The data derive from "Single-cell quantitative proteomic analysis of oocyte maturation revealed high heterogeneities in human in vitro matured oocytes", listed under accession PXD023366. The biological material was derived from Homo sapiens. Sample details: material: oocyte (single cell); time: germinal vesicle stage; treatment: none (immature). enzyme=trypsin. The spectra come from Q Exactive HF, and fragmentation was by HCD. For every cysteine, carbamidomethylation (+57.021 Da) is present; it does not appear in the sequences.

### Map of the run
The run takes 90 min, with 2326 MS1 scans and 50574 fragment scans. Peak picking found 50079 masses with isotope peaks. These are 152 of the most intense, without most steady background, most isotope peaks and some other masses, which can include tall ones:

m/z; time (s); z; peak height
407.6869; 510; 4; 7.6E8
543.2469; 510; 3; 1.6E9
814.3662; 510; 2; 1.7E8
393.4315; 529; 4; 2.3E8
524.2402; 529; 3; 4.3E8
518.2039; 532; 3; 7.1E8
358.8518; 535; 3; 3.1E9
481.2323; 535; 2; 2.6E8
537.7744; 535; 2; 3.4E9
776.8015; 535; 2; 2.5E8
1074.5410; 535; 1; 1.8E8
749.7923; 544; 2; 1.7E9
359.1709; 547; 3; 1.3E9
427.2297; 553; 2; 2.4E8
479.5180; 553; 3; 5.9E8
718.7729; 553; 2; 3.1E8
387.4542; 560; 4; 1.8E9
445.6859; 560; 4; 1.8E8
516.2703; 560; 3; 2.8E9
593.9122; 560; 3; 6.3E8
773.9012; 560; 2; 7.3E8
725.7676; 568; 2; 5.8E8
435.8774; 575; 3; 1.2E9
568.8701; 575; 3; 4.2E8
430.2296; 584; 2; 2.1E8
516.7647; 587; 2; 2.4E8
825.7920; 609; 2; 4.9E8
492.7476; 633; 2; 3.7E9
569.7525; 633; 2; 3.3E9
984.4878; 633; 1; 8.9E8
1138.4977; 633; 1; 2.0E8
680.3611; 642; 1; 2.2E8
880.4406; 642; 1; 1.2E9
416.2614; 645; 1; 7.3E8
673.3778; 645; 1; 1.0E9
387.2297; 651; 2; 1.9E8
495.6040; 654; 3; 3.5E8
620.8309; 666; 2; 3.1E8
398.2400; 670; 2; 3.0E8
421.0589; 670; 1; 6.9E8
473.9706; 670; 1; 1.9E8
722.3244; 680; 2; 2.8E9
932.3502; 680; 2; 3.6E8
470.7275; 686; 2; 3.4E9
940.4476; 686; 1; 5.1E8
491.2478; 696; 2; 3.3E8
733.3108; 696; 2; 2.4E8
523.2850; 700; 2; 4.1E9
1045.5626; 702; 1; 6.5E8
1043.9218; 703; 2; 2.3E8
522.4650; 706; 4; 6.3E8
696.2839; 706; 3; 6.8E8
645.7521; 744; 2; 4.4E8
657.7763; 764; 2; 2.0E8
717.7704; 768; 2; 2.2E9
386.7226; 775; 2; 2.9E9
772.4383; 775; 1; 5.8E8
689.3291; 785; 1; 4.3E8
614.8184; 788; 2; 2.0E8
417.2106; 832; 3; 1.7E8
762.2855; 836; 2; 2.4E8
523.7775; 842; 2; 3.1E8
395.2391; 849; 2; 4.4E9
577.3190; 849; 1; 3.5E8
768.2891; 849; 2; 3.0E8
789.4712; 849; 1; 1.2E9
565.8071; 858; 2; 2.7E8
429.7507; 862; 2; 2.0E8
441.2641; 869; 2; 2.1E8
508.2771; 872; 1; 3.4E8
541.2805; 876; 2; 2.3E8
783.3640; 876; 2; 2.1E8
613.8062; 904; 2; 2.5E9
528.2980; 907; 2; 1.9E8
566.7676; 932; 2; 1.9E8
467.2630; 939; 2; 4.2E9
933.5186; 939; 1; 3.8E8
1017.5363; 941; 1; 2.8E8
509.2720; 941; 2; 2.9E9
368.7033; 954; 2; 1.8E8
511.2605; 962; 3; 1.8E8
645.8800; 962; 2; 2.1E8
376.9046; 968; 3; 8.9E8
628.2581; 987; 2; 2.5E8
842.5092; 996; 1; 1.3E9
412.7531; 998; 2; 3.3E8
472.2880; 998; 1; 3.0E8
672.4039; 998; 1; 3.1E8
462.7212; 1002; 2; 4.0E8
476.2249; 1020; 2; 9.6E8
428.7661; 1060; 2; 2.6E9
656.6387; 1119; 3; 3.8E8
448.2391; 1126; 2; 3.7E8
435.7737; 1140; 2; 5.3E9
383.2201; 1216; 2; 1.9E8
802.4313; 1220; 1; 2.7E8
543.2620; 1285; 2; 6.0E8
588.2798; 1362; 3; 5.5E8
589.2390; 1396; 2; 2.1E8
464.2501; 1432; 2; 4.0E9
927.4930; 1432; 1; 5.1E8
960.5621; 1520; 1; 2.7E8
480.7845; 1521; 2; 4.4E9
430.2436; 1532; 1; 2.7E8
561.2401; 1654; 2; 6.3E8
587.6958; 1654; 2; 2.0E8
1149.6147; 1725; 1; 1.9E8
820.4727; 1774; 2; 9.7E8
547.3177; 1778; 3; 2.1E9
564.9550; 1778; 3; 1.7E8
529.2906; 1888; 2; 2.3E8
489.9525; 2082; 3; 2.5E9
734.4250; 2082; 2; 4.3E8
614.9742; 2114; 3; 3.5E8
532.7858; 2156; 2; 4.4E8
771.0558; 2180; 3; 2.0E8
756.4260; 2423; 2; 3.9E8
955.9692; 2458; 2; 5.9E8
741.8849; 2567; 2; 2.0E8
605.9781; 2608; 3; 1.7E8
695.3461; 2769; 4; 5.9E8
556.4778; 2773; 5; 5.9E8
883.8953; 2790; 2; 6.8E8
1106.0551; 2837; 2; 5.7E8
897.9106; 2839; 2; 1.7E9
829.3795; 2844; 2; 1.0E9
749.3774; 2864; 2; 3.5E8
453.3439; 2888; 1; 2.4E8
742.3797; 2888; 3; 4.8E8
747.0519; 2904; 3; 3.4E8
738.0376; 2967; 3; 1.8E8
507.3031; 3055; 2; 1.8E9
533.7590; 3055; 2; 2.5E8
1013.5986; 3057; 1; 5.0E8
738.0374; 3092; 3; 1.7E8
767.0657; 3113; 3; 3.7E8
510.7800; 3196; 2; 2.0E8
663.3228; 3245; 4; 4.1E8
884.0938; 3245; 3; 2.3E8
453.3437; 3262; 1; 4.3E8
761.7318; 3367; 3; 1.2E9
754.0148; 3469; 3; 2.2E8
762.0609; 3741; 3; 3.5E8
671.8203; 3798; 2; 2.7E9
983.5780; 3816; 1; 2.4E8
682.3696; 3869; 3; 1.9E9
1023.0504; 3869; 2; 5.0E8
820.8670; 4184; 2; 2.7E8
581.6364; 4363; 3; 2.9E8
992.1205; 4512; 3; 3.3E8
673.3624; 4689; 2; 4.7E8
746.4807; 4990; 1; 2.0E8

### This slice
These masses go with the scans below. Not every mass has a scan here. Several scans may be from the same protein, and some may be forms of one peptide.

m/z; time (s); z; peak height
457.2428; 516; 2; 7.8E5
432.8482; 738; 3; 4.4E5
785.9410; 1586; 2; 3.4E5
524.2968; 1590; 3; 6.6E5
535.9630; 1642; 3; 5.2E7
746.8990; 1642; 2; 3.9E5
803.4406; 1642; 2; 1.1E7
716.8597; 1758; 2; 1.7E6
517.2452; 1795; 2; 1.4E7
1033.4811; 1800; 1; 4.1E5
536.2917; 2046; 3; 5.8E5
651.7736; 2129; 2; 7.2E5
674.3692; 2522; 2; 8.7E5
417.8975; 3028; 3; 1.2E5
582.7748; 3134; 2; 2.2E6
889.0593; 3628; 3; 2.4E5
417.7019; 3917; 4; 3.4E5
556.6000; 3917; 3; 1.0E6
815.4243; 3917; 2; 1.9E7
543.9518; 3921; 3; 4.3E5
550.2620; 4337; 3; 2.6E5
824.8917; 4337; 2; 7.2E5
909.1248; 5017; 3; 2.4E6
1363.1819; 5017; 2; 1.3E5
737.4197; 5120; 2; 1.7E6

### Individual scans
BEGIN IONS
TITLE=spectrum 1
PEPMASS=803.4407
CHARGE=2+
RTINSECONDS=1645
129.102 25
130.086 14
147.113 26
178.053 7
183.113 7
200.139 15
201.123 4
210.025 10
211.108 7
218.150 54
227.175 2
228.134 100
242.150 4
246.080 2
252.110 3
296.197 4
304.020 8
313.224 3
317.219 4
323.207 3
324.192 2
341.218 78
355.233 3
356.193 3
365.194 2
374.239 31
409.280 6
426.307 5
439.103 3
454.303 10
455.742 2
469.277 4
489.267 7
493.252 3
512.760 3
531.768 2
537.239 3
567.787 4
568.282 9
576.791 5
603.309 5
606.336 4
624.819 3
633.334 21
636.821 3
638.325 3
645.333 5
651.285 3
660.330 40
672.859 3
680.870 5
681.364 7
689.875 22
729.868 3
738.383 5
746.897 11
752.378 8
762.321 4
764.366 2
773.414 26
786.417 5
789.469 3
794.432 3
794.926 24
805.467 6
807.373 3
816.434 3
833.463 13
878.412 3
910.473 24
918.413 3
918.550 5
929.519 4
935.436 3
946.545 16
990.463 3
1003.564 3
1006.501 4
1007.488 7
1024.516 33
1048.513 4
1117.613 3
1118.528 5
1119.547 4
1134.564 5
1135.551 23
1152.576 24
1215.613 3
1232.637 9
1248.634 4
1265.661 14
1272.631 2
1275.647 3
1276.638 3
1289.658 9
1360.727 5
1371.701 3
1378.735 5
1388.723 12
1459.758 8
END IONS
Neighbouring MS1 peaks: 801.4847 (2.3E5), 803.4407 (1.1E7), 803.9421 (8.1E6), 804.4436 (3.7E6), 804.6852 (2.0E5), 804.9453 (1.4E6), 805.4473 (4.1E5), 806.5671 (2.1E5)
Candidate: LNLLQNHLGNDGVAK
Estimated confidence: 99%
Source protein: NACHT, LRR and PYD domains-containing protein 11 (NLRP11, P59045)
Identified fragments:
| m/z | ion |
|---|---|
| 129.102 | y1-H2O |
| 130.086 | y1-NH3 |
| 147.113 | y1 |
| 200.139 | a2 |
| 201.123 | y2-NH3 |
| 211.108 | b2-NH3 |
| 218.150 | y2 |
| 227.175 | int(LL) |
| 228.134 | b2 |
| 242.150 | int(LQ) |
| 252.110 | int(NH) |
| 313.224 | a3 |
| 317.219 | y3 |
| 323.207 | b3-H2O |
| 324.192 | b3-NH3 |
| 341.218 | b3 |
| 355.233 | int(LLQ) |
| 356.193 | int(LQN) |
| 365.194 | int(NHL) |
| 374.239 | y4 |
| 426.307 | a4 |
| 454.303 | b4 |
| 455.742 | y9 2+ |
| 469.277 | int(NLLQ) |
| 489.267 | y5 |
| 493.252 | int(LQNH) |
| 512.760 | y10 2+ |
| 567.787 | y11-H2O 2+ |
| 568.282 | y11-NH3 2+ |
| 576.791 | y11 2+ |
| 603.309 | y6 |
| 624.819 | y12-NH3 2+ |
| 633.334 | y12 2+ |
| 636.821 | b12-NH3 2+ |
| 645.333 | b12 2+ |
| 660.330 | y7 |
| 680.870 | y13-H2O 2+ |
| 681.364 | y13-NH3 2+ |
| 689.875 | y13 2+ |
| 738.383 | y14-NH3 2+ |
| 746.897 | y14 2+ |
| 773.414 | y8 |
| 794.432 | parent-H2O 2+ |
| 794.926 | parent-NH3 2+ |
| 805.467 | a7 |
| 816.434 | b7-NH3 |
| 833.463 | b7 |
| 910.473 | y9 |
| 918.550 | a8 |
| 929.519 | b8-NH3 |
| 946.545 | b8 |
| 1003.564 | b9 |
| 1006.501 | y10-H2O |
| 1007.488 | y10-NH3 |
| 1024.516 | y10 |
| 1117.613 | b10 |
| 1134.564 | y11-H2O |
| 1135.551 | y11-NH3 |
| 1152.576 | y11 |
| 1215.613 | b11-NH3 |
| 1232.637 | b11 |
| 1248.634 | y12-NH3 |
| 1265.661 | y12 |
| 1272.631 | b12-NH3 |
| 1289.658 | b12 |
| 1360.727 | y13-H2O |
| 1371.701 | b13-NH3 |
| 1378.735 | y13 |
| 1388.723 | b13 |
| 1459.758 | b14 |

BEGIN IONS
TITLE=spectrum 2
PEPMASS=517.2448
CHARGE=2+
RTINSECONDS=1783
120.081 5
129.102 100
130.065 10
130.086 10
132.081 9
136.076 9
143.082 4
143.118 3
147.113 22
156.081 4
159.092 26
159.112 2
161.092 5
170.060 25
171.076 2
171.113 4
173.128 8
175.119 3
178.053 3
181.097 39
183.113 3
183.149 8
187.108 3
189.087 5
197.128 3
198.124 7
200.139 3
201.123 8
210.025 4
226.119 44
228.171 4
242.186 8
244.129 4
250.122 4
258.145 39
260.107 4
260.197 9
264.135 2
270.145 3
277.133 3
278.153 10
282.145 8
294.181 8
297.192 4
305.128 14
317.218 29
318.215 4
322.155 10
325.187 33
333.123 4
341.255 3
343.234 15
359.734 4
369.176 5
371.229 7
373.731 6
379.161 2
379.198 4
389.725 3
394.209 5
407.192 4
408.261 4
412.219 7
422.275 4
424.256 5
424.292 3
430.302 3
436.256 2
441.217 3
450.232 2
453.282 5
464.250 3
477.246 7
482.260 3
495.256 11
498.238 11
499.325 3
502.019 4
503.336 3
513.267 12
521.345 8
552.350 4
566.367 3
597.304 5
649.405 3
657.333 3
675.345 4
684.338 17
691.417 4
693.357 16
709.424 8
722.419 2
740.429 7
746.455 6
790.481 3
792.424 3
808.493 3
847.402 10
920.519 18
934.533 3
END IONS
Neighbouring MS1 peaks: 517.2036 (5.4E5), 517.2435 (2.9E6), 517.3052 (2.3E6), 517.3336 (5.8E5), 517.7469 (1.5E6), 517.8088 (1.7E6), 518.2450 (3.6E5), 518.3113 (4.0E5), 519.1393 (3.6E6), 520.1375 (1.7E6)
Candidate: WYSVGYMK
Estimated confidence: 99%
Source protein: NACHT, LRR and PYD domains-containing protein 11 (NLRP11, P59045)
Identified fragments:
| m/z | ion |
|---|---|
| 129.102 | y1-H2O |
| 130.086 | y1-NH3 |
| 136.076 | imm(Y) |
| 147.113 | y1 |
| 159.092 | imm(W) |
| 278.153 | y2 |
| 322.155 | a2 |
| 441.217 | y3 |
| 498.238 | y4 |
| 597.304 | y5 |
| 684.338 | y6 |
| 847.402 | y7 |

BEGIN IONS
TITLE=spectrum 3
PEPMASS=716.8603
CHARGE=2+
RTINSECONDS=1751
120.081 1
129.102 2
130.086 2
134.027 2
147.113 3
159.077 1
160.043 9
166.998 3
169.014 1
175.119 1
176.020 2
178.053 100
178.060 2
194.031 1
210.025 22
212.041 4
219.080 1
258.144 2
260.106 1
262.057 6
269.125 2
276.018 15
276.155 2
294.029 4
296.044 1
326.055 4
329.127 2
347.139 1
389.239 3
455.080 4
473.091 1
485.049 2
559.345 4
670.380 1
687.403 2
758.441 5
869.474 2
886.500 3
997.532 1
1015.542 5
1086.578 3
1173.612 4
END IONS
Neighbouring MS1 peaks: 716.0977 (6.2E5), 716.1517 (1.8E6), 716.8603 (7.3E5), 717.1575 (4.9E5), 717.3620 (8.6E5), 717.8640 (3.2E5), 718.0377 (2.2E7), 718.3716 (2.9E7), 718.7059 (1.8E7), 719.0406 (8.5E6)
Candidate: AGMSAEQAQGLLEK
Estimated confidence: 99%
Source protein: Glutathione S-transferase kappa 1 (GSTK1, Q9Y2Q3)
Identified fragments:
| m/z | ion |
|---|---|
| 129.102 | y1-H2O |
| 130.086 | y1-NH3 |
| 147.113 | y1 |
| 258.144 | y2-H2O |
| 260.106 | b3 |
| 276.155 | y2 |
| 329.127 | b4-H2O |
| 347.139 | b4 |
| 389.239 | y3 |
| 559.345 | y5 |
| 670.380 | y6-NH3 |
| 687.403 | y6 |
| 758.441 | y7 |
| 869.474 | y8-NH3 |
| 886.500 | y8 |
| 997.532 | y9-H2O |
| 1015.542 | y9 |
| 1086.578 | y10 |
| 1173.612 | y11 |

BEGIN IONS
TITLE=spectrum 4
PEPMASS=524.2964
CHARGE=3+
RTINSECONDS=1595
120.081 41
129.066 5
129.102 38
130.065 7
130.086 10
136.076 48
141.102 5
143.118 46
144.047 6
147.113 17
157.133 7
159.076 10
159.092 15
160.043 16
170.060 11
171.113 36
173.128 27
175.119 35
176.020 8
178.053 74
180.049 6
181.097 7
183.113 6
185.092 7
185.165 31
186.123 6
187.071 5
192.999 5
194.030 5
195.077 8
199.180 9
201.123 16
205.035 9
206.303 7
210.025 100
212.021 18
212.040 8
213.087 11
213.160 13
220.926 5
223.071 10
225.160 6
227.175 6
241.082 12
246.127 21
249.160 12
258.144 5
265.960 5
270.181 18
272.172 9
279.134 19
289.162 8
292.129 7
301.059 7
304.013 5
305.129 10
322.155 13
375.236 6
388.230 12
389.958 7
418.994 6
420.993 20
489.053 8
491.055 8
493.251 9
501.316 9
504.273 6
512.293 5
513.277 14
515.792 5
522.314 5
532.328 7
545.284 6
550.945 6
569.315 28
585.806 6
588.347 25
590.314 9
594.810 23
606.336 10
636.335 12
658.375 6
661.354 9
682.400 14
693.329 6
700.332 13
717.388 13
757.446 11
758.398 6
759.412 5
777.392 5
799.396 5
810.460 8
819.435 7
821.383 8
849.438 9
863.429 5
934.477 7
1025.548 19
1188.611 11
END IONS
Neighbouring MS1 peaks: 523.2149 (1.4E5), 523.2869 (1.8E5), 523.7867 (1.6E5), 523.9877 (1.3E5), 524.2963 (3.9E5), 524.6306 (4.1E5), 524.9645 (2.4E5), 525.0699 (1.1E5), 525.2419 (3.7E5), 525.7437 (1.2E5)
Candidate: AVVIYGGTQLGHSIR
Estimated confidence: 99%
Source protein: Probable ATP-dependent RNA helicase DDX4 (DDX4, Q9NQI0)
Identified fragments:
| m/z | ion |
|---|---|
| 136.076 | imm(Y) |
| 143.118 | a2 |
| 171.113 | b2 |
| 175.119 | y1 |
| 270.181 | b3 |
| 375.236 | y3 |
| 504.273 | y10-H2O 2+ |
| 512.293 | y4 |
| 513.277 | y10 2+ |
| 569.315 | y5 |
| 585.806 | y11-H2O 2+ |
| 590.314 | b12-NH3 2+ |
| 594.810 | y11 2+ |
| 682.400 | y6 |
| 810.460 | y7 |
| 1025.548 | y10 |
| 1188.611 | y11 |

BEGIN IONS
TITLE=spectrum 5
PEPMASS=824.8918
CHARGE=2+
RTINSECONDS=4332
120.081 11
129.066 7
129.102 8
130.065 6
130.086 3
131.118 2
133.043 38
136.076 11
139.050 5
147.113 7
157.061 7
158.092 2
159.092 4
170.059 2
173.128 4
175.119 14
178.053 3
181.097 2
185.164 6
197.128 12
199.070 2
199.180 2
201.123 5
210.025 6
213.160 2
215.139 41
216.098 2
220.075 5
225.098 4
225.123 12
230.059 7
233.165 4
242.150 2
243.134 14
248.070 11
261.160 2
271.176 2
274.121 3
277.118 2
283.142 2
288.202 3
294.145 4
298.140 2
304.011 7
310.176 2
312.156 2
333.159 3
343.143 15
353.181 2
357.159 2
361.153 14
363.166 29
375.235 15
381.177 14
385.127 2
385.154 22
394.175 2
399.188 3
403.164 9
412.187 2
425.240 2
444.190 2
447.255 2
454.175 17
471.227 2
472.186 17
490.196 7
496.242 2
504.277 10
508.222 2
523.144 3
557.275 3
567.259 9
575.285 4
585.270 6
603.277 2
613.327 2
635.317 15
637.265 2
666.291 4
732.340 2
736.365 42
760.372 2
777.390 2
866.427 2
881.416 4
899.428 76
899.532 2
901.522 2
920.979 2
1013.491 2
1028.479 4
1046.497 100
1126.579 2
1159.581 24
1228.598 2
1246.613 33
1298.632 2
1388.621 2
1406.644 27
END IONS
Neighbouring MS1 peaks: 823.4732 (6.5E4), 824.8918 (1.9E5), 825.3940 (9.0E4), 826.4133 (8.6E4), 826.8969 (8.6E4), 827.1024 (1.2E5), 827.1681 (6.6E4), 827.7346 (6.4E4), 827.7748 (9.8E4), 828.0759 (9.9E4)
Candidate: EICSLFYTMESLR
Estimated confidence: 99%
Source protein: NACHT, LRR and PYD domains-containing protein 11 (NLRP11, P59045)
Identified fragments:
| m/z | ion |
|---|---|
| 120.081 | imm(F) |
| 133.043 | imm(C(cam)) |
| 136.076 | imm(Y) |
| 158.092 | y1-NH3 |
| 173.128 | int(SL-CO) |
| 175.119 | y1 |
| 201.123 | int(SL) |
| 215.139 | a2 |
| 220.075 | int(CS-CO) |
| 225.123 | b2-H2O |
| 230.059 | int(CS-H2O) |
| 233.165 | int(LF-CO) |
| 243.134 | b2 |
| 248.070 | int(CS) |
| 261.160 | int(LF) |
| 271.176 | y2-NH3 |
| 274.121 | int(IC) |
| 288.202 | y2 |
| 343.143 | int(ICS-H2O) |
| 361.153 | int(ICS) |
| 375.235 | y3 |
| 385.154 | b3-H2O |
| 394.175 | int(FYT-H2O) |
| 403.164 | b3 |
| 412.187 | int(FYT) |
| 472.186 | b4-H2O |
| 490.196 | b4 |
| 504.277 | y4 |
| 508.222 | int(CSLF) |
| 575.285 | a5 |
| 585.270 | b5-H2O |
| 603.277 | b5 |
| 635.317 | y5 |
| 732.340 | b6-H2O |
| 736.365 | y6 |
| 760.372 | y12 2+ |
| 881.416 | y7-H2O |
| 899.428 | y7 |
| 1028.479 | y8-H2O |
| 1046.497 | y8 |
| 1159.581 | y9 |
| 1228.598 | y10-H2O |
| 1246.613 | y10 |
| 1388.621 | y11-H2O |
| 1406.644 | y11 |

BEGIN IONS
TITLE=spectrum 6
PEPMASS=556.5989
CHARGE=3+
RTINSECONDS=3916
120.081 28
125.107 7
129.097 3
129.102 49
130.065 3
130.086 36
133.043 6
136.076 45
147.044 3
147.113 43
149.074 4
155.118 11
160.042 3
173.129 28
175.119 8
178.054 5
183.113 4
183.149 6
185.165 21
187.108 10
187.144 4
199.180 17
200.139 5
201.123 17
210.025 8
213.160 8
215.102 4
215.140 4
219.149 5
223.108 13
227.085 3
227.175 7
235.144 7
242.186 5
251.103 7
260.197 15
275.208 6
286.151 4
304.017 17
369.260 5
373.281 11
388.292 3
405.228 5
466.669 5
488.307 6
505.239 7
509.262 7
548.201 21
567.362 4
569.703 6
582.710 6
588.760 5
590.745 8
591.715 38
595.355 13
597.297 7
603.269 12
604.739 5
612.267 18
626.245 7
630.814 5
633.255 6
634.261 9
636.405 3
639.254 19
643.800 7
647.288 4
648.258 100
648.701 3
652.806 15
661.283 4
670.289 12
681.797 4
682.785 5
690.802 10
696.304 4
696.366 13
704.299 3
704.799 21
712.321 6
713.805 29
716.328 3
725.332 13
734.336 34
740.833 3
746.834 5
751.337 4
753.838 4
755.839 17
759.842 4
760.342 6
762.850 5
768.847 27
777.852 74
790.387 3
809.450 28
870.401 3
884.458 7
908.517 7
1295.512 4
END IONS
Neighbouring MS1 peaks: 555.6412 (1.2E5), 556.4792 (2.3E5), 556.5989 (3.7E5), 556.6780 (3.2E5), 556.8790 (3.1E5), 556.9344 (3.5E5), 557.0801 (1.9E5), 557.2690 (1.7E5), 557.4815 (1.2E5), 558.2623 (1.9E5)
Candidate: LSYVSTASGFEDLLK and a calcium ion in place of two protons (+37.947 Da), position not fixed by the fragments
Estimated confidence: 90%
Source protein: NACHT, LRR and PYD domains-containing protein 11 (NLRP11, P59045)
Identified fragments:
| m/z | ion |
|---|---|
| 120.081 | imm(F) |
| 129.102 | y1-H2O |
| 130.086 | y1-NH3 |
| 136.076 | imm(Y) |
| 147.113 | y1 |
| 173.129 | a2 |
| 183.113 | b2-H2O |
| 187.144 | y3 2+ |
| 201.123 | b2 |
| 242.186 | y2-H2O |
| 260.197 | y2 |
| 373.281 | y3 |
| 488.307 | y4 |
| 603.269 | y11 2+ |
| 643.800 | y12-H2O 2+ |
| 652.806 | y12 2+ |
| 725.332 | y13-H2O 2+ |
| 734.336 | y13 2+ |
| 768.847 | y14-H2O 2+ |
| 777.852 | y14 2+ |
| 1295.512 | b12 |

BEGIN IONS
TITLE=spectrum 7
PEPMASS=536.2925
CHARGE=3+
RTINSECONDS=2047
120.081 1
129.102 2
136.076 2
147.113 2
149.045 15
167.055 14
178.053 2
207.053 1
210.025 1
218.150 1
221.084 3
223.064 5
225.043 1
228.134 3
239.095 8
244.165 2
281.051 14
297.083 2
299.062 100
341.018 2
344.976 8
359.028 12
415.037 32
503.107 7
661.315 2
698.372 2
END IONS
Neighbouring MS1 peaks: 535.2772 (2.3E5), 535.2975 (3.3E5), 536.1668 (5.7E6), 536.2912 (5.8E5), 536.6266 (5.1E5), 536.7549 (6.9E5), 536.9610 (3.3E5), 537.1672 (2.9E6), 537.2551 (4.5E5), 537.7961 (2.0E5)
Against scan 1, this peptide measures about 0.99 Da heavier. Recurring here: that scan's b2, y1 and y2. Moved by the same mass: scan 1's y7 to 661.315.
Candidate: LNLLQNHLGN[Deamidated]DGVAK
Estimated confidence: 65%
Source protein: NACHT, LRR and PYD domains-containing protein 11 (NLRP11, P59045), if the peptide is right
Identified fragments:
| m/z | ion |
|---|---|
| 129.102 | y1-H2O |
| 147.113 | y1 |
| 218.150 | y2 |
| 228.134 | b2 |
| 661.315 | y7 |

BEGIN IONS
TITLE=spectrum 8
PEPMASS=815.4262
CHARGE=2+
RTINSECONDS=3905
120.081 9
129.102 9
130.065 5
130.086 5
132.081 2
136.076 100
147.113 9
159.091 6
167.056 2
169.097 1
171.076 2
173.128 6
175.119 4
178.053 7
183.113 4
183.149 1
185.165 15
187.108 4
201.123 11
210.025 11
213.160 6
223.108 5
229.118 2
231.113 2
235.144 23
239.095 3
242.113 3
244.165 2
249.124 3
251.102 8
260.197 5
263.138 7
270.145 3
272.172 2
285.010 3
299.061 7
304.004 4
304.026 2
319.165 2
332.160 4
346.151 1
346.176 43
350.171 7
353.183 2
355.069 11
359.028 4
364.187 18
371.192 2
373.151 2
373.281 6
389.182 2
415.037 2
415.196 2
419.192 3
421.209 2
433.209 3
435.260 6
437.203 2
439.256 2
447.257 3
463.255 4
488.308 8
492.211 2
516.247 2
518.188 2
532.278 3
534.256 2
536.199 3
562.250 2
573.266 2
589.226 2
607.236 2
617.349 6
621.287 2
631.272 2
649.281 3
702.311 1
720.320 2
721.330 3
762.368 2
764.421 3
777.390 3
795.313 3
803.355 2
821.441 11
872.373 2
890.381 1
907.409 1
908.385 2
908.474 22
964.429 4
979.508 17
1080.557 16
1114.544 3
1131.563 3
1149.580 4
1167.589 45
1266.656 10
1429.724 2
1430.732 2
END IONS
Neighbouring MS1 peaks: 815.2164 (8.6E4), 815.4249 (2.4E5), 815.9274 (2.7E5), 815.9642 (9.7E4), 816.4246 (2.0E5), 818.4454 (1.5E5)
Relative to scan 6, the neutral mass is about 37.94 Da lighter. Shared peaks include scan 6's b2, y1, y2, y3 and y4.
Candidate: LSYVSTASGFEDLLK
Estimated confidence: 99%
Source protein: NACHT, LRR and PYD domains-containing protein 11 (NLRP11, P59045)
Identified fragments:
| m/z | ion |
|---|---|
| 120.081 | imm(F) |
| 129.102 | y1-H2O |
| 130.086 | y1-NH3 |
| 136.076 | imm(Y) |
| 147.113 | y1 |
| 169.097 | int(VS-H2O) |
| 173.128 | a2 |
| 183.113 | b2-H2O |
| 187.108 | int(VS) |
| 201.123 | b2 |
| 223.108 | int(SY-CO) |
| 229.118 | int(DL) |
| 235.144 | int(YV-CO) |
| 251.102 | int(SY) |
| 260.197 | y2 |
| 263.138 | int(YV) |
| 332.160 | int(SYV-H2O) |
| 346.176 | b3-H2O |
| 350.171 | int(SYV) |
| 364.187 | b3 |
| 373.281 | y3 |
| 435.260 | a4 |
| 437.203 | int(SYVS) |
| 463.255 | b4 |
| 488.308 | y4 |
| 532.278 | b5-H2O |
| 617.349 | y5 |
| 764.421 | y6 |
| 821.441 | y7 |
| 908.474 | y8 |
| 979.508 | y9 |
| 1080.557 | y10 |
| 1149.580 | y11-H2O |
| 1167.589 | y11 |
| 1266.656 | y12 |
| 1429.724 | y13 |
| 1430.732 | y13 iso1 |

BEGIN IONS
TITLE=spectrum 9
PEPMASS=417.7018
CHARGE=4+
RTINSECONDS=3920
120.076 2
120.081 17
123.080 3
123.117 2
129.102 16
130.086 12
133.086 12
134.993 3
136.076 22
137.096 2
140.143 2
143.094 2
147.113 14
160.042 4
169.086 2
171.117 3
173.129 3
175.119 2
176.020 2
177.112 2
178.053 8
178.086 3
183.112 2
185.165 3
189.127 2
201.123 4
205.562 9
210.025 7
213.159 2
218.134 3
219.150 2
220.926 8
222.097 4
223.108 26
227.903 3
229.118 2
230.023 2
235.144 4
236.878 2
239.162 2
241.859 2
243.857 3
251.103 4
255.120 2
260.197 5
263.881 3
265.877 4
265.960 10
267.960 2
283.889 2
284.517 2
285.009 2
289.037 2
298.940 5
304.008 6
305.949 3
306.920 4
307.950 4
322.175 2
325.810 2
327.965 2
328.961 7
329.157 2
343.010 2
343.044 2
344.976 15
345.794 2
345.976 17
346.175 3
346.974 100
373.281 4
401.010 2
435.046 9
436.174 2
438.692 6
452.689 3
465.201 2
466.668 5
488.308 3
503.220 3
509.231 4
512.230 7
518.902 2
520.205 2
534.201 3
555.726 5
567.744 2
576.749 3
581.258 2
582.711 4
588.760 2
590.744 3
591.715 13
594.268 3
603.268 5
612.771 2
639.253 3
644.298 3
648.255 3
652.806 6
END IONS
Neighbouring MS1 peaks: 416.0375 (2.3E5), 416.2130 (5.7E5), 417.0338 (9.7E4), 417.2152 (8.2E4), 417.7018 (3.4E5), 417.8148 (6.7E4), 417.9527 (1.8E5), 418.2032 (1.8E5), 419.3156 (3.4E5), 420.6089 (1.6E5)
Same neutral mass as scan 6, in a different charge state and at about the same time. Shared peaks include that scan's b2, y1, y2, y3, y4, y11 2+ and y12 2+.
Candidate: LSYVSTASGFEDLLK plus a calcium ion in place of two protons (+37.947 Da), site not determined
Estimated confidence: 90%
Source protein: NACHT, LRR and PYD domains-containing protein 11 (NLRP11, P59045)
Identified fragments:
| m/z | ion |
|---|---|
| 120.081 | imm(F) |
| 129.102 | y1-H2O |
| 130.086 | y1-NH3 |
| 136.076 | imm(Y) |
| 147.113 | y1 |
| 173.129 | a2 |
| 183.112 | b2-H2O |
| 201.123 | b2 |
| 260.197 | y2 |
| 346.175 | b3-H2O |
| 373.281 | y3 |
| 465.201 | y8-NH3 2+ |
| 488.308 | y4 |
| 509.231 | y9 2+ |
| 594.268 | y11-H2O 2+ |
| 603.268 | y11 2+ |
| 644.298 | y12-NH3 2+ |
| 652.806 | y12 2+ |

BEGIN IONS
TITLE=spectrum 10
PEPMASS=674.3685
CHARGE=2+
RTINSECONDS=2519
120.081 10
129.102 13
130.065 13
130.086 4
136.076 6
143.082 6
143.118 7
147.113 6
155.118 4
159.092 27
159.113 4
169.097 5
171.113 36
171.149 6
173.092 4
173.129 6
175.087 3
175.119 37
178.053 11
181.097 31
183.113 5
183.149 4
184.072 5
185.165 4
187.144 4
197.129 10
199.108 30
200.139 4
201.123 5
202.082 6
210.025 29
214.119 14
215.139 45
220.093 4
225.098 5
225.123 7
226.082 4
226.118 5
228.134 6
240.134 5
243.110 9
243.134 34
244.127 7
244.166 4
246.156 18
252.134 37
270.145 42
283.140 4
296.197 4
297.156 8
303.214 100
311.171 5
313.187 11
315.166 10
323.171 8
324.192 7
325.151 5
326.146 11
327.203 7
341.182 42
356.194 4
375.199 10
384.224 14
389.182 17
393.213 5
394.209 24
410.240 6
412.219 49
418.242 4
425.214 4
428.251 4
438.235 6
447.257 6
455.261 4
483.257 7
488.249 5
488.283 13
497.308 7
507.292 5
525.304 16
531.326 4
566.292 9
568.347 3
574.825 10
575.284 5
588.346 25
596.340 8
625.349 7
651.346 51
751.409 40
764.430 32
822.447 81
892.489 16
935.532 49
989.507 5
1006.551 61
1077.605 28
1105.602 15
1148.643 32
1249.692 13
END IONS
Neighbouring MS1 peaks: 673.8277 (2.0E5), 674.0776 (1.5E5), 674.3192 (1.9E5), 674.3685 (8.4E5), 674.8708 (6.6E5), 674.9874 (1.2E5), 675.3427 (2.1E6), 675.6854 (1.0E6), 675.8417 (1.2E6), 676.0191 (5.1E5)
Candidate: ELVNQIYLEAR
Estimated confidence: 99%
Source protein: Probable ATP-dependent RNA helicase DDX4 (DDX4, Q9NQI0)
Identified fragments:
| m/z | ion |
|---|---|
| 136.076 | imm(Y) |
| 175.119 | y1 |
| 215.139 | a2 |
| 225.123 | b2-H2O |
| 243.134 | b2 |
| 246.156 | y2 |
| 324.192 | b3-H2O |
| 327.203 | int(LVN) |
| 356.194 | int(NQI) |
| 375.199 | y3 |
| 438.235 | b4-H2O |
| 455.261 | int(LVNQ) |
| 488.283 | y4 |
| 566.292 | b5-H2O |
| 651.346 | y5 |
| 764.430 | y6 |
| 892.489 | y7 |
| 989.507 | y8-NH3 |
| 1105.602 | y9 |

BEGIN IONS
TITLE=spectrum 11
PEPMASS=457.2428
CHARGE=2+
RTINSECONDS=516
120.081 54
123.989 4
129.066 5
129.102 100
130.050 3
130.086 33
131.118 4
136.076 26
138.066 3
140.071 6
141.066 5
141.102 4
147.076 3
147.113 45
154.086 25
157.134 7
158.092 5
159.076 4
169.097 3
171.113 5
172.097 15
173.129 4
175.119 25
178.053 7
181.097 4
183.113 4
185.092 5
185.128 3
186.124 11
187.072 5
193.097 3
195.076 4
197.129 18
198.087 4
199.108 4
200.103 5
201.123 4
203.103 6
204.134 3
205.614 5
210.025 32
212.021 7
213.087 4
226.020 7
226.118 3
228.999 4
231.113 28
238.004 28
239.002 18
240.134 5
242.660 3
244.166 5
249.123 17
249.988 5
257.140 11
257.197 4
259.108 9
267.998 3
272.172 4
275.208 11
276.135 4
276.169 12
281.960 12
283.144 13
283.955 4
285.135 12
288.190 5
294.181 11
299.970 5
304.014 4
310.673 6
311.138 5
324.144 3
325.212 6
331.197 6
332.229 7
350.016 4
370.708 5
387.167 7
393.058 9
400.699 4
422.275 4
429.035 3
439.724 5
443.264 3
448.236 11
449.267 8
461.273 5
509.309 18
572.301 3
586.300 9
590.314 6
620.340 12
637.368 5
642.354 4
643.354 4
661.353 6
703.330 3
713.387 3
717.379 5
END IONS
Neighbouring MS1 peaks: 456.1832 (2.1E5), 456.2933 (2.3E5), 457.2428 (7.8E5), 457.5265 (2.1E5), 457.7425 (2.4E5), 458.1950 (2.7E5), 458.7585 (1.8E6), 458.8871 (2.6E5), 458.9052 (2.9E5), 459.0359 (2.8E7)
Candidate: EFQSFKK
Estimated confidence: 99%
Source protein: NACHT, LRR and PYD domains-containing protein 11 (NLRP11, P59045)
Identified fragments:
| m/z | ion |
|---|---|
| 120.081 | imm(F) |
| 129.102 | y1-H2O |
| 130.086 | y1-NH3 |
| 147.113 | y1 |
| 249.123 | a2 |
| 257.197 | y2-H2O |
| 259.108 | b2-H2O |
| 275.208 | y2 |
| 310.673 | y5-NH3 2+ |
| 387.167 | b3-H2O |
| 422.275 | y3 |
| 448.236 | parent-H2O 2+ |
| 509.309 | y4 |
| 620.340 | y5-NH3 |
| 637.368 | y5 |

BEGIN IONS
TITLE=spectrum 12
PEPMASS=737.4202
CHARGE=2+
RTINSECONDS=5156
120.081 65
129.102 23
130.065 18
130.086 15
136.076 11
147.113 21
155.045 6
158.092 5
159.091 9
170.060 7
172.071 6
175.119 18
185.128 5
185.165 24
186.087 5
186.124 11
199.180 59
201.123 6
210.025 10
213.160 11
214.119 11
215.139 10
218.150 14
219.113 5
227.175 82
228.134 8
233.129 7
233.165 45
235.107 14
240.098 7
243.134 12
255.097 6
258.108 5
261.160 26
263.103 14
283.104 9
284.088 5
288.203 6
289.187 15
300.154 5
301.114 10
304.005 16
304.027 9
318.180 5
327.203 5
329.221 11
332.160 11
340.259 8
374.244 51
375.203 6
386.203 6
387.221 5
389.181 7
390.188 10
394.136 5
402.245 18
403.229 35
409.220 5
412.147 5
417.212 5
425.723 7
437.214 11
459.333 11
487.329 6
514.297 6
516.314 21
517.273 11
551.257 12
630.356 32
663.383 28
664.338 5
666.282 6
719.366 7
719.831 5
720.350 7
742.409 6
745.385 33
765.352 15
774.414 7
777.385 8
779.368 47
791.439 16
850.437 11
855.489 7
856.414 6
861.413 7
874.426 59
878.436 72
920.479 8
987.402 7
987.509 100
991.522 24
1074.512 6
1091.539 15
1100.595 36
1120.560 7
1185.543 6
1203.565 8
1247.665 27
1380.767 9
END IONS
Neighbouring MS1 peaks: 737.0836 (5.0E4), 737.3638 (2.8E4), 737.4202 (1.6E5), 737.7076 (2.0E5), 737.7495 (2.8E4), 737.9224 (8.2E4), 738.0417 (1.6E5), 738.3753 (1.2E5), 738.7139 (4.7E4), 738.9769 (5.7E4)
Candidate: LLFILEDLDNIR
Estimated confidence: 99%
Source protein: NACHT, LRR and PYD domains-containing protein 11 (NLRP11, P59045)
Identified fragments:
| m/z | ion |
|---|---|
| 120.081 | imm(F) |
| 158.092 | y1-NH3 |
| 175.119 | y1 |
| 199.180 | a2 |
| 227.175 | b2 |
| 288.203 | y2 |
| 374.244 | b3 |
| 402.245 | y3 |
| 459.333 | a4 |
| 487.329 | b4 |
| 517.273 | y4 |
| 630.356 | y5 |
| 745.385 | y6 |
| 856.414 | y7-H2O |
| 874.426 | y7 |
| 987.509 | y8 |
| 1100.595 | y9 |
| 1247.665 | y10 |
Further peaks fit a co-eluting peptide: LGEHNIDVLEGNEQFINAAK (3+, m/z 737.71): y1 147.113, y2 218.150, y3 289.187, b3 300.154, y4 403.229, b4 437.214, y5 516.314, b5 551.257, y6 663.383, b6 664.338, b7 779.368, y7 791.439, b8 878.436, y8 920.479, b9 991.522, b10 1120.560

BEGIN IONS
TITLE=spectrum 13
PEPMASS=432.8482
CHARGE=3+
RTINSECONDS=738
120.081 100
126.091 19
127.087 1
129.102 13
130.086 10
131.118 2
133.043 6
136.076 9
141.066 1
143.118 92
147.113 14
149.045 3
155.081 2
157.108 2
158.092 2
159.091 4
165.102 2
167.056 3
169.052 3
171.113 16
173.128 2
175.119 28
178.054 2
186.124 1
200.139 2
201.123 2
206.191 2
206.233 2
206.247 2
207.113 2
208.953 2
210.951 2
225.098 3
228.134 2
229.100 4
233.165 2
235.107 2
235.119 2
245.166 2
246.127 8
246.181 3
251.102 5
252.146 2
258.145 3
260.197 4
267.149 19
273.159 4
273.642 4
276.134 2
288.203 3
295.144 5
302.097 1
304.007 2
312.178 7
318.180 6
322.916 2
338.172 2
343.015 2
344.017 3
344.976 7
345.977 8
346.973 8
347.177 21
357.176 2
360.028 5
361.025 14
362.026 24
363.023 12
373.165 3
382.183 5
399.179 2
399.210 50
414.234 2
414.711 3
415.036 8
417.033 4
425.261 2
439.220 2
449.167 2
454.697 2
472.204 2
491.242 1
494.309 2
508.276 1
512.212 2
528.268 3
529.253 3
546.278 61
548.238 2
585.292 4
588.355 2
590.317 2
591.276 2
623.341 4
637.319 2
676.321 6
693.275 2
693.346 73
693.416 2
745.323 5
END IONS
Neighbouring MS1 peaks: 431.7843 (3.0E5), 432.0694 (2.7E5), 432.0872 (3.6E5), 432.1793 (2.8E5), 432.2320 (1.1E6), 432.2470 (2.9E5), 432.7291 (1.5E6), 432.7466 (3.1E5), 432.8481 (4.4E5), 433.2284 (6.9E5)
Candidate: CLDYCCHLR
Estimated confidence: 90%
Source protein: NACHT, LRR and PYD domains-containing protein 11 (NLRP11, P59045)
Identified fragments:
| m/z | ion |
|---|---|
| 133.043 | a1 |
| 136.076 | imm(Y) |
| 157.108 | y1-H2O |
| 158.092 | y1-NH3 |
| 175.119 | y1 |
| 246.127 | a2 |
| 288.203 | y2 |
| 373.165 | y5 2+ |
| 425.261 | y3 |
| 454.697 | y6 2+ |
| 512.212 | y7 2+ |
| 585.292 | y4 |
| 745.323 | y5 |

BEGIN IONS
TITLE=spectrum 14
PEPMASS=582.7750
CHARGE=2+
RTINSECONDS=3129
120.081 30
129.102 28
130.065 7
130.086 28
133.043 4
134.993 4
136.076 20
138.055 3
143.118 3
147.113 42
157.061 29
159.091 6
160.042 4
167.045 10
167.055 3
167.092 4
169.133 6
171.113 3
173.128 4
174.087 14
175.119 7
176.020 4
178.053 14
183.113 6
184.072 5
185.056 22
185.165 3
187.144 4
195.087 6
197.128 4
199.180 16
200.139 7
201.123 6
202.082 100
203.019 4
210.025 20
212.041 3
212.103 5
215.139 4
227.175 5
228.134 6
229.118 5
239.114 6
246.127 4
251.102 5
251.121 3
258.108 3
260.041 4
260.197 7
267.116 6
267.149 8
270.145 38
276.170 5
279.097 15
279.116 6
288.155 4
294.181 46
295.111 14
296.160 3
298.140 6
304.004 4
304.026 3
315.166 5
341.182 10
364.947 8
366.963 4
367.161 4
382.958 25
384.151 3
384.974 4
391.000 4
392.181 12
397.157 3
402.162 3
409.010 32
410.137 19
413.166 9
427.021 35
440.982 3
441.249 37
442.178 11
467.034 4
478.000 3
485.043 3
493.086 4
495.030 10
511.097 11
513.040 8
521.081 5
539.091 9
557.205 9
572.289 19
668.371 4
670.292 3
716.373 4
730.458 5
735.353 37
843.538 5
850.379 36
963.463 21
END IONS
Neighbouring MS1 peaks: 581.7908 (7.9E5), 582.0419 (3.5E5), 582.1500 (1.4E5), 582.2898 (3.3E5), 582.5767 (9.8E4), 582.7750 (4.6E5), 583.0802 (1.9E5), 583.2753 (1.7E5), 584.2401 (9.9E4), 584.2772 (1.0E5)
Candidate: SNLDYMFFK
Estimated confidence: 99%
Source protein: NACHT, LRR and PYD domains-containing protein 11 (NLRP11, P59045)
Identified fragments:
| m/z | ion |
|---|---|
| 120.081 | imm(F) |
| 129.102 | y1-H2O |
| 130.086 | y1-NH3 |
| 136.076 | imm(Y) |
| 147.113 | y1 |
| 174.087 | a2 |
| 184.072 | b2-H2O |
| 185.056 | b2-NH3 |
| 200.139 | int(NL-CO) |
| 201.123 | int(LD-CO) |
| 202.082 | b2 |
| 228.134 | int(NL) |
| 229.118 | int(LD) |
| 251.102 | int(DY-CO) |
| 251.121 | int(MF-CO) |
| 267.116 | int(YM-CO) |
| 276.170 | y2-H2O |
| 279.097 | int(DY) |
| 279.116 | int(MF) |
| 294.181 | y2 |
| 295.111 | int(YM) |
| 298.140 | b3-NH3 |
| 315.166 | b3 |
| 392.181 | int(LDY) |
| 410.137 | int(DYM) |
| 413.166 | b4-NH3 |
| 441.249 | y3 |
| 442.178 | int(YMF) |
| 557.205 | int(DYMF) |
| 572.289 | y4 |
| 735.353 | y5 |
| 850.379 | y6 |
| 963.463 | y7 |

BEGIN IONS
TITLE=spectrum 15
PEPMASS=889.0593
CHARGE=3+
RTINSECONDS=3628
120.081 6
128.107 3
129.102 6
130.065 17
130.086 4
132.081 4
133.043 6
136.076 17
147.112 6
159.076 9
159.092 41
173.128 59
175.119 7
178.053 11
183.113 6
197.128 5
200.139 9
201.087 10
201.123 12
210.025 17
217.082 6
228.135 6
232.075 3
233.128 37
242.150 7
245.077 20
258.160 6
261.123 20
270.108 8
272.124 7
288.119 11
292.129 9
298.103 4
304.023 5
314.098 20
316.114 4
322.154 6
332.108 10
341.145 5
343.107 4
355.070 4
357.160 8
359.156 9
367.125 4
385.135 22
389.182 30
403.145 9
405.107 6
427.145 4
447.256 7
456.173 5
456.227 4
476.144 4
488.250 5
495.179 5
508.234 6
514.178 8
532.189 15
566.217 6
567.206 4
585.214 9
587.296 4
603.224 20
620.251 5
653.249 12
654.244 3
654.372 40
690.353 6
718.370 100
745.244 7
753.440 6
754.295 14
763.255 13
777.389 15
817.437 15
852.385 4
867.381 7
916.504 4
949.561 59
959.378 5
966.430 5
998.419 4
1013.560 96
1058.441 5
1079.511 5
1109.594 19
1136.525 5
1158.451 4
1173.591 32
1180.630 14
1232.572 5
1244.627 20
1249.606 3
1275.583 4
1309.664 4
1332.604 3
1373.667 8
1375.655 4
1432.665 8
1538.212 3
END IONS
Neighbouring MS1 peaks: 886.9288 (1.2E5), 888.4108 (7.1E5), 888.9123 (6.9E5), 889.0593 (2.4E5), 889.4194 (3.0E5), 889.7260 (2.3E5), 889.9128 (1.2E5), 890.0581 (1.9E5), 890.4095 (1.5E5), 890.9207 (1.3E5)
Candidate: HPNCMLVNIGLEECMLTSACCR
Estimated confidence: 90%
Source protein: NACHT, LRR and PYD domains-containing protein 11 (NLRP11, P59045)
Identified fragments:
| m/z | ion |
|---|---|
| 133.043 | imm(C(cam)) |
| 175.119 | y1 |
| 495.179 | y3 |
| 566.217 | y4 |
| 653.249 | y5 |
| 754.295 | y6 |
| 852.385 | b7 |
| 867.381 | y7 |
| 966.430 | b8 |
| 998.419 | y8 |
| 1079.511 | b9 |
| 1136.525 | b10 |
| 1158.451 | y9 |
| 1249.606 | b11 |
Further peaks fit a co-eluting peptide: DESAEACPVVPLWM[Oxidation]R (2+, m/z 888.41): b2 245.077, y2 322.154, b3 332.108, b4 403.145, y3 508.234, b5 532.189, b6 603.224, y5 718.370, b7 763.255, y6 817.437, y7 916.504, b9 959.378, y8 1013.560, b10 1058.441, y9 1173.591, y10 1244.627, y11 1373.667

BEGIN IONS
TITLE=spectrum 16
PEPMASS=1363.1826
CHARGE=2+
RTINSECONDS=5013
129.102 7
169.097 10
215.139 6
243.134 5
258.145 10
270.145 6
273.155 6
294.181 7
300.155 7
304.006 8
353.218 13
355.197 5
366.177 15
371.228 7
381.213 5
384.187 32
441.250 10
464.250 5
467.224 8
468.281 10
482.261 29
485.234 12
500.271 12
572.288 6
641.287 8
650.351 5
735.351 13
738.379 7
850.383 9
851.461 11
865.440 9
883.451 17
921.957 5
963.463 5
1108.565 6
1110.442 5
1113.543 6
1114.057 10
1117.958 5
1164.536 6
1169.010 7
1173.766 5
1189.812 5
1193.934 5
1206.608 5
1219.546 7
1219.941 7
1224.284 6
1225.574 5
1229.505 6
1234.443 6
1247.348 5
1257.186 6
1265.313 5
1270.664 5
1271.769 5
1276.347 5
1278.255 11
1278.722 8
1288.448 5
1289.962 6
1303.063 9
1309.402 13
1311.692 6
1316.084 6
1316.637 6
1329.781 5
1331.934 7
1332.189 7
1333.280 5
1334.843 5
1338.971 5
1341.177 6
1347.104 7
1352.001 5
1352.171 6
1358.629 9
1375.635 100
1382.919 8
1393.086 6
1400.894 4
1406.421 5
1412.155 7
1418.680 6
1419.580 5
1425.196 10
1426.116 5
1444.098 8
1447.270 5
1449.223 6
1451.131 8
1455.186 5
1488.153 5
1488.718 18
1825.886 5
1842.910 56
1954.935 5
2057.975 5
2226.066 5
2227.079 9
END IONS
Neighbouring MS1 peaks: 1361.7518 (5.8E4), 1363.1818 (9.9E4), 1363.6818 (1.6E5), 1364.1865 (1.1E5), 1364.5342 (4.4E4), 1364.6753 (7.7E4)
Compared with scan 14, this peptide measures about 1560.82 Da heavier. The peaks in common include scan 14's y2, y3, y4, y5, y6 and y7.
Candidate: EIGVTPASQPGSIIPNSNLDYMFFK
Estimated confidence: 99%
Source protein: NACHT, LRR and PYD domains-containing protein 11 (NLRP11, P59045)
Identified fragments:
| m/z | ion |
|---|---|
| 129.102 | y1-H2O |
| 169.097 | int(PA) |
| 215.139 | a2 |
| 243.134 | b2 |
| 258.145 | int(GVT) |
| 270.145 | int(TPA) |
| 294.181 | y2 |
| 300.155 | b3 |
| 355.197 | int(GVTP) |
| 371.228 | int(IGVT) |
| 381.213 | b4-H2O |
| 384.187 | int(PASQ) |
| 441.250 | y3 |
| 468.281 | int(PGSII) |
| 482.261 | b5-H2O |
| 500.271 | b5 |
| 572.288 | y4 |
| 641.287 | int(PNSNLD) |
| 650.351 | b7-H2O |
| 735.351 | y5 |
| 850.383 | y6 |
| 865.440 | b9-H2O |
| 883.451 | b9 |
| 921.957 | y16 2+ |
| 963.463 | y7 |
| 1113.543 | y20 2+ |
| 1164.536 | y9 |
| 1375.635 | y11 |
| 1488.718 | y12 |
| 1825.886 | y16-NH3 |
| 1842.910 | y16 |

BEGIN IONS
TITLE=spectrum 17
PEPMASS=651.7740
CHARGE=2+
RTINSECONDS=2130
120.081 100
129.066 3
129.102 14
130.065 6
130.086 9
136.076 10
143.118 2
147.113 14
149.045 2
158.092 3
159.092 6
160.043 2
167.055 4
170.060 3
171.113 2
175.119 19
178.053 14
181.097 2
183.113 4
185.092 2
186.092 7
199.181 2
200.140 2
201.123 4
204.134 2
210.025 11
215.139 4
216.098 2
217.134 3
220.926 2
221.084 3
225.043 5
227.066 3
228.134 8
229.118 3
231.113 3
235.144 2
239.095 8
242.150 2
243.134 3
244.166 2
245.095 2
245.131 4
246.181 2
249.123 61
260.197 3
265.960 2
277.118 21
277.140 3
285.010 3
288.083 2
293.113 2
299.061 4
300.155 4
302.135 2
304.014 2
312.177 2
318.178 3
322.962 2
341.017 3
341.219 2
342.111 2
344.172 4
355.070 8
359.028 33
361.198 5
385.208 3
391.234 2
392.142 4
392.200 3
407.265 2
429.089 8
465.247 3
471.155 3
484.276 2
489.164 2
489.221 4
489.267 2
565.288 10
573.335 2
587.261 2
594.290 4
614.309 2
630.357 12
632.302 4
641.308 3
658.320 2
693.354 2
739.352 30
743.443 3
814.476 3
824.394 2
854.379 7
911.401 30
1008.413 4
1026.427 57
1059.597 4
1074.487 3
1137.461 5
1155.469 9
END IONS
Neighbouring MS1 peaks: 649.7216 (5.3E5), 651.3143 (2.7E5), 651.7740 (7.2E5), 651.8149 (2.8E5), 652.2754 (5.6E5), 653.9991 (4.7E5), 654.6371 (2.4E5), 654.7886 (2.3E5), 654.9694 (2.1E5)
Candidate: FEDGDSSGFWR
Estimated confidence: 99%
Source protein: Probable ATP-dependent RNA helicase DDX4 (DDX4, Q9NQI0)
Identified fragments:
| m/z | ion |
|---|---|
| 120.081 | imm(F) |
| 158.092 | y1-NH3 |
| 159.092 | imm(W) |
| 175.119 | y1 |
| 249.123 | a2 |
| 277.118 | b2 |
| 288.083 | int(DGD) |
| 344.172 | y2-NH3 |
| 361.198 | y2 |
| 392.142 | b3 |
| 565.288 | y4 |
| 739.352 | y6 |
| 854.379 | y7 |
| 911.401 | y8 |
| 1008.413 | y9-H2O |
| 1026.427 | y9 |
| 1137.461 | y10-H2O |
| 1155.469 | y10 |
Further peaks fit a co-eluting peptide: GAVYSMVEFNGK (2+, m/z 651.31): b2 129.066, y1 147.113, y2 204.134, b3 228.134, y3 318.178, y4 465.247, y5 594.290, y6 693.354, y7 824.394, y9 1074.487

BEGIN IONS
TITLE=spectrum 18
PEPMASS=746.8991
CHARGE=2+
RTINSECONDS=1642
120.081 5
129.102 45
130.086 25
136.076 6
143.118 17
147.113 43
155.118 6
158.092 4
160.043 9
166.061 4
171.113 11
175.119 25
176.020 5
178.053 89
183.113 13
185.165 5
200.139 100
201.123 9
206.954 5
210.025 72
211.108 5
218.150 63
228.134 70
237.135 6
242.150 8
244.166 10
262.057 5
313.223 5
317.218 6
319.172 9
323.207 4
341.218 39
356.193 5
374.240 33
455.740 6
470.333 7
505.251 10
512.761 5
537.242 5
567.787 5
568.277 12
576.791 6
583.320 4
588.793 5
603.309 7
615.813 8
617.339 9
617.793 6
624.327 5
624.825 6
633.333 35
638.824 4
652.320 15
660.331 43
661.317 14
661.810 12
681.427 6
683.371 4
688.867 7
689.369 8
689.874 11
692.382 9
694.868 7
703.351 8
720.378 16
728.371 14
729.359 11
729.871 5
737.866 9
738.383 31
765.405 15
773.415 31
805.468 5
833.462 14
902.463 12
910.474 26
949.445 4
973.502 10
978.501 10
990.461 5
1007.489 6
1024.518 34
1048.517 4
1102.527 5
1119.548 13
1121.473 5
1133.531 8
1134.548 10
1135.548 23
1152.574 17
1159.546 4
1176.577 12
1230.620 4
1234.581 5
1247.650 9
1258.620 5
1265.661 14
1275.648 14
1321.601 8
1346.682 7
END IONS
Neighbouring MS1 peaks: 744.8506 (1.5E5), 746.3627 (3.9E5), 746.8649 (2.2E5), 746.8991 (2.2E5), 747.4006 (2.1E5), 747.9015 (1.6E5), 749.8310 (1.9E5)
Relative to scan 1, the neutral mass is about 113.08 Da lighter. The two peak together, so the shorter may have broken off the longer in the ion source. The peaks in common include that scan's y9 2+, y10, y10 2+, y11, y11 2+, y12, y12 2+ and y13 2+. Shifted by that mass: scan 1's b3 to 228.134 (b2 here), b4 to 341.218 (b3 here), b7 to 720.378 (b6 here), b8 to 833.462 (b7 here), b11 to 1119.548 (b10 here).
Candidate: NLLQNHLGNDGVAK
Estimated confidence: 99%
Source protein: NACHT, LRR and PYD domains-containing protein 11 (NLRP11, P59045)
Identified fragments:
| m/z | ion |
|---|---|
| 129.102 | y1-H2O |
| 130.086 | y1-NH3 |
| 143.118 | int(LG-CO) |
| 147.113 | y1 |
| 171.113 | int(LG) |
| 200.139 | a2 |
| 201.123 | y2-NH3 |
| 211.108 | b2-NH3 |
| 218.150 | y2 |
| 228.134 | b2 |
| 242.150 | int(LQ) |
| 313.223 | a3 |
| 317.218 | y3 |
| 323.207 | b3-H2O |
| 341.218 | b3 |
| 356.193 | int(LQN) |
| 374.240 | y4 |
| 455.740 | y9 2+ |
| 512.761 | y10 2+ |
| 567.787 | y11-H2O 2+ |
| 568.277 | y11-NH3 2+ |
| 576.791 | y11 2+ |
| 583.320 | b5 |
| 588.793 | b11 2+ |
| 603.309 | y6 |
| 624.327 | y12-H2O 2+ |
| 624.825 | y12-NH3 2+ |
| 633.333 | y12 2+ |
| 660.331 | y7 |
| 689.874 | y13 2+ |
| 692.382 | a6 |
| 703.351 | b6-NH3 |
| 720.378 | b6 |
| 738.383 | parent-NH3 2+ |
| 773.415 | y8 |
| 805.468 | a7 |
| 833.462 | b7 |
| 910.474 | y9 |
| 1007.489 | y10-NH3 |
| 1024.518 | y10 |
| 1102.527 | b10-NH3 |
| 1119.548 | b10 |
| 1135.548 | y11-NH3 |
| 1152.574 | y11 |
| 1159.546 | b11-NH3 |
| 1176.577 | b11 |
| 1247.650 | y12-H2O |
| 1258.620 | b12-NH3 |
| 1265.661 | y12 |
| 1275.648 | b12 |
| 1346.682 | b13 |

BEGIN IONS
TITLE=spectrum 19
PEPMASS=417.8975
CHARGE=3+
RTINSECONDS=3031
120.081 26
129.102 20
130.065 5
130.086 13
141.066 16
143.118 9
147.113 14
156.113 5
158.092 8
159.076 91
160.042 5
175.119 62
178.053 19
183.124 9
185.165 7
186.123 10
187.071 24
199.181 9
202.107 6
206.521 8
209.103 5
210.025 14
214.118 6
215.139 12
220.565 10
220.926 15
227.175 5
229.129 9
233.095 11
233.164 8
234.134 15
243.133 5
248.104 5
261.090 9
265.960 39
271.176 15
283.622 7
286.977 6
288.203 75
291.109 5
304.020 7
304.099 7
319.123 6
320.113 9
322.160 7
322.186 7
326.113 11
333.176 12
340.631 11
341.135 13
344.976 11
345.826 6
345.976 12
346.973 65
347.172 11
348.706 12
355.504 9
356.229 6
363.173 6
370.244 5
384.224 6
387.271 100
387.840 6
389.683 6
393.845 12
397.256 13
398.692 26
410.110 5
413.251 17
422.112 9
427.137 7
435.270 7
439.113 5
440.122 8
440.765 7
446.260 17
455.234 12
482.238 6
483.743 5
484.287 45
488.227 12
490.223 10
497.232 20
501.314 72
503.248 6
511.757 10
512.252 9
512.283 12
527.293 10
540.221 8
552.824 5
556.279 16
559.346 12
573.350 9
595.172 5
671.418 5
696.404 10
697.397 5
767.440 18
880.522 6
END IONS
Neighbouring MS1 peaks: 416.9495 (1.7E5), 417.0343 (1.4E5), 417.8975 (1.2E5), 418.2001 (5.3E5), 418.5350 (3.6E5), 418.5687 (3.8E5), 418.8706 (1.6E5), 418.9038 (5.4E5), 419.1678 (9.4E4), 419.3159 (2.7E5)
Candidate: M[Oxidation]E[Dehydrated]LLAHLLGEK
Estimated confidence: 40%
Source protein: Glutathione S-transferase kappa 1 (GSTK1, Q9Y2Q3), if the peptide is right
Identified fragments:
| m/z | ion |
|---|---|
| 129.102 | y1-H2O |
| 130.086 | y1-NH3 |
| 147.113 | y1 |
| 333.176 | y3 |
| 347.172 | b6 2+ |
| 348.706 | y6 2+ |
| 384.224 | y7 2+ |
| 440.765 | y8 2+ |
| 446.260 | y4 |
| 552.824 | y10 2+ |
| 556.279 | b5 |
| 559.346 | y5 |
| 696.404 | y6 |
| 767.440 | y7 |
| 880.522 | y8 |

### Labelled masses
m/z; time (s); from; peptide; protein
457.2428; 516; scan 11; EFQSFKK; NLRP11
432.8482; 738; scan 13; CLDYCCHLR; NLRP11
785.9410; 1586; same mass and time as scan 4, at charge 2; AVVIYGGTQLGHSIR; DDX4
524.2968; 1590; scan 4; AVVIYGGTQLGHSIR; DDX4
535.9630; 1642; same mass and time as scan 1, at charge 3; LNLLQNHLGNDGVAK; NLRP11
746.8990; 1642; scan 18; NLLQNHLGNDGVAK; NLRP11
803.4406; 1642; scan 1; LNLLQNHLGNDGVAK; NLRP11
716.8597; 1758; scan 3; AGMSAEQAQGLLEK; GSTK1
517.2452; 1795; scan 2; WYSVGYMK; NLRP11
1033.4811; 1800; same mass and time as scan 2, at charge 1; WYSVGYMK; NLRP11
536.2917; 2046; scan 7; LNLLQNHLGN[Deamidated]DGVAK (uncertain); NLRP11, if the peptide is right
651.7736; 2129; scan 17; FEDGDSSGFWR; DDX4
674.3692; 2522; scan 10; ELVNQIYLEAR; DDX4
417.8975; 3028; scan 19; M[Oxidation]E[Dehydrated]LLAHLLGEK (only a guess); GSTK1, if the peptide is right
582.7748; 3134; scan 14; SNLDYMFFK; NLRP11
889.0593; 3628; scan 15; HPNCMLVNIGLEECMLTSACCR; NLRP11
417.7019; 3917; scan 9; LSYVSTASGFEDLLK with a calcium ion in place of two protons (+37.947 Da); the site is not settled; NLRP11
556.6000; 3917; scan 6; LSYVSTASGFEDLLK with a calcium ion in place of two protons (+37.947 Da) (unlocalised); NLRP11
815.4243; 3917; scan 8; LSYVSTASGFEDLLK; NLRP11
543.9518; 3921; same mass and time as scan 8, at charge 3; LSYVSTASGFEDLLK; NLRP11
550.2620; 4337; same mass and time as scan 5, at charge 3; EICSLFYTMESLR; NLRP11
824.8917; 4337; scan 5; EICSLFYTMESLR; NLRP11
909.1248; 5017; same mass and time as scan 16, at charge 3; EIGVTPASQPGSIIPNSNLDYMFFK; NLRP11
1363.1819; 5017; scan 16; EIGVTPASQPGSIIPNSNLDYMFFK; NLRP11
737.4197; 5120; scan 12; LLFILEDLDNIR; NLRP11

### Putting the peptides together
- Scans 1, 2, 5, 6, 8, 9, 11, 12, 13, 14, 15, 16 and 18: 11 peptides of NACHT, LRR and PYD domains-containing protein 11 (NLRP11, P59045). These scans cover residues 22-28, 224-235, 523-530, 584-592, 624-636, 669-683, 886-907, 922-936 and 990-1014 of its 1033 residues. Scan 7 may belong here too.
- Scans 4, 10 and 17: 3 peptides of Probable ATP-dependent RNA helicase DDX4 (DDX4, Q9NQI0). These scans cover residues 101-111, 376-386 and 396-410 of its 724 residues.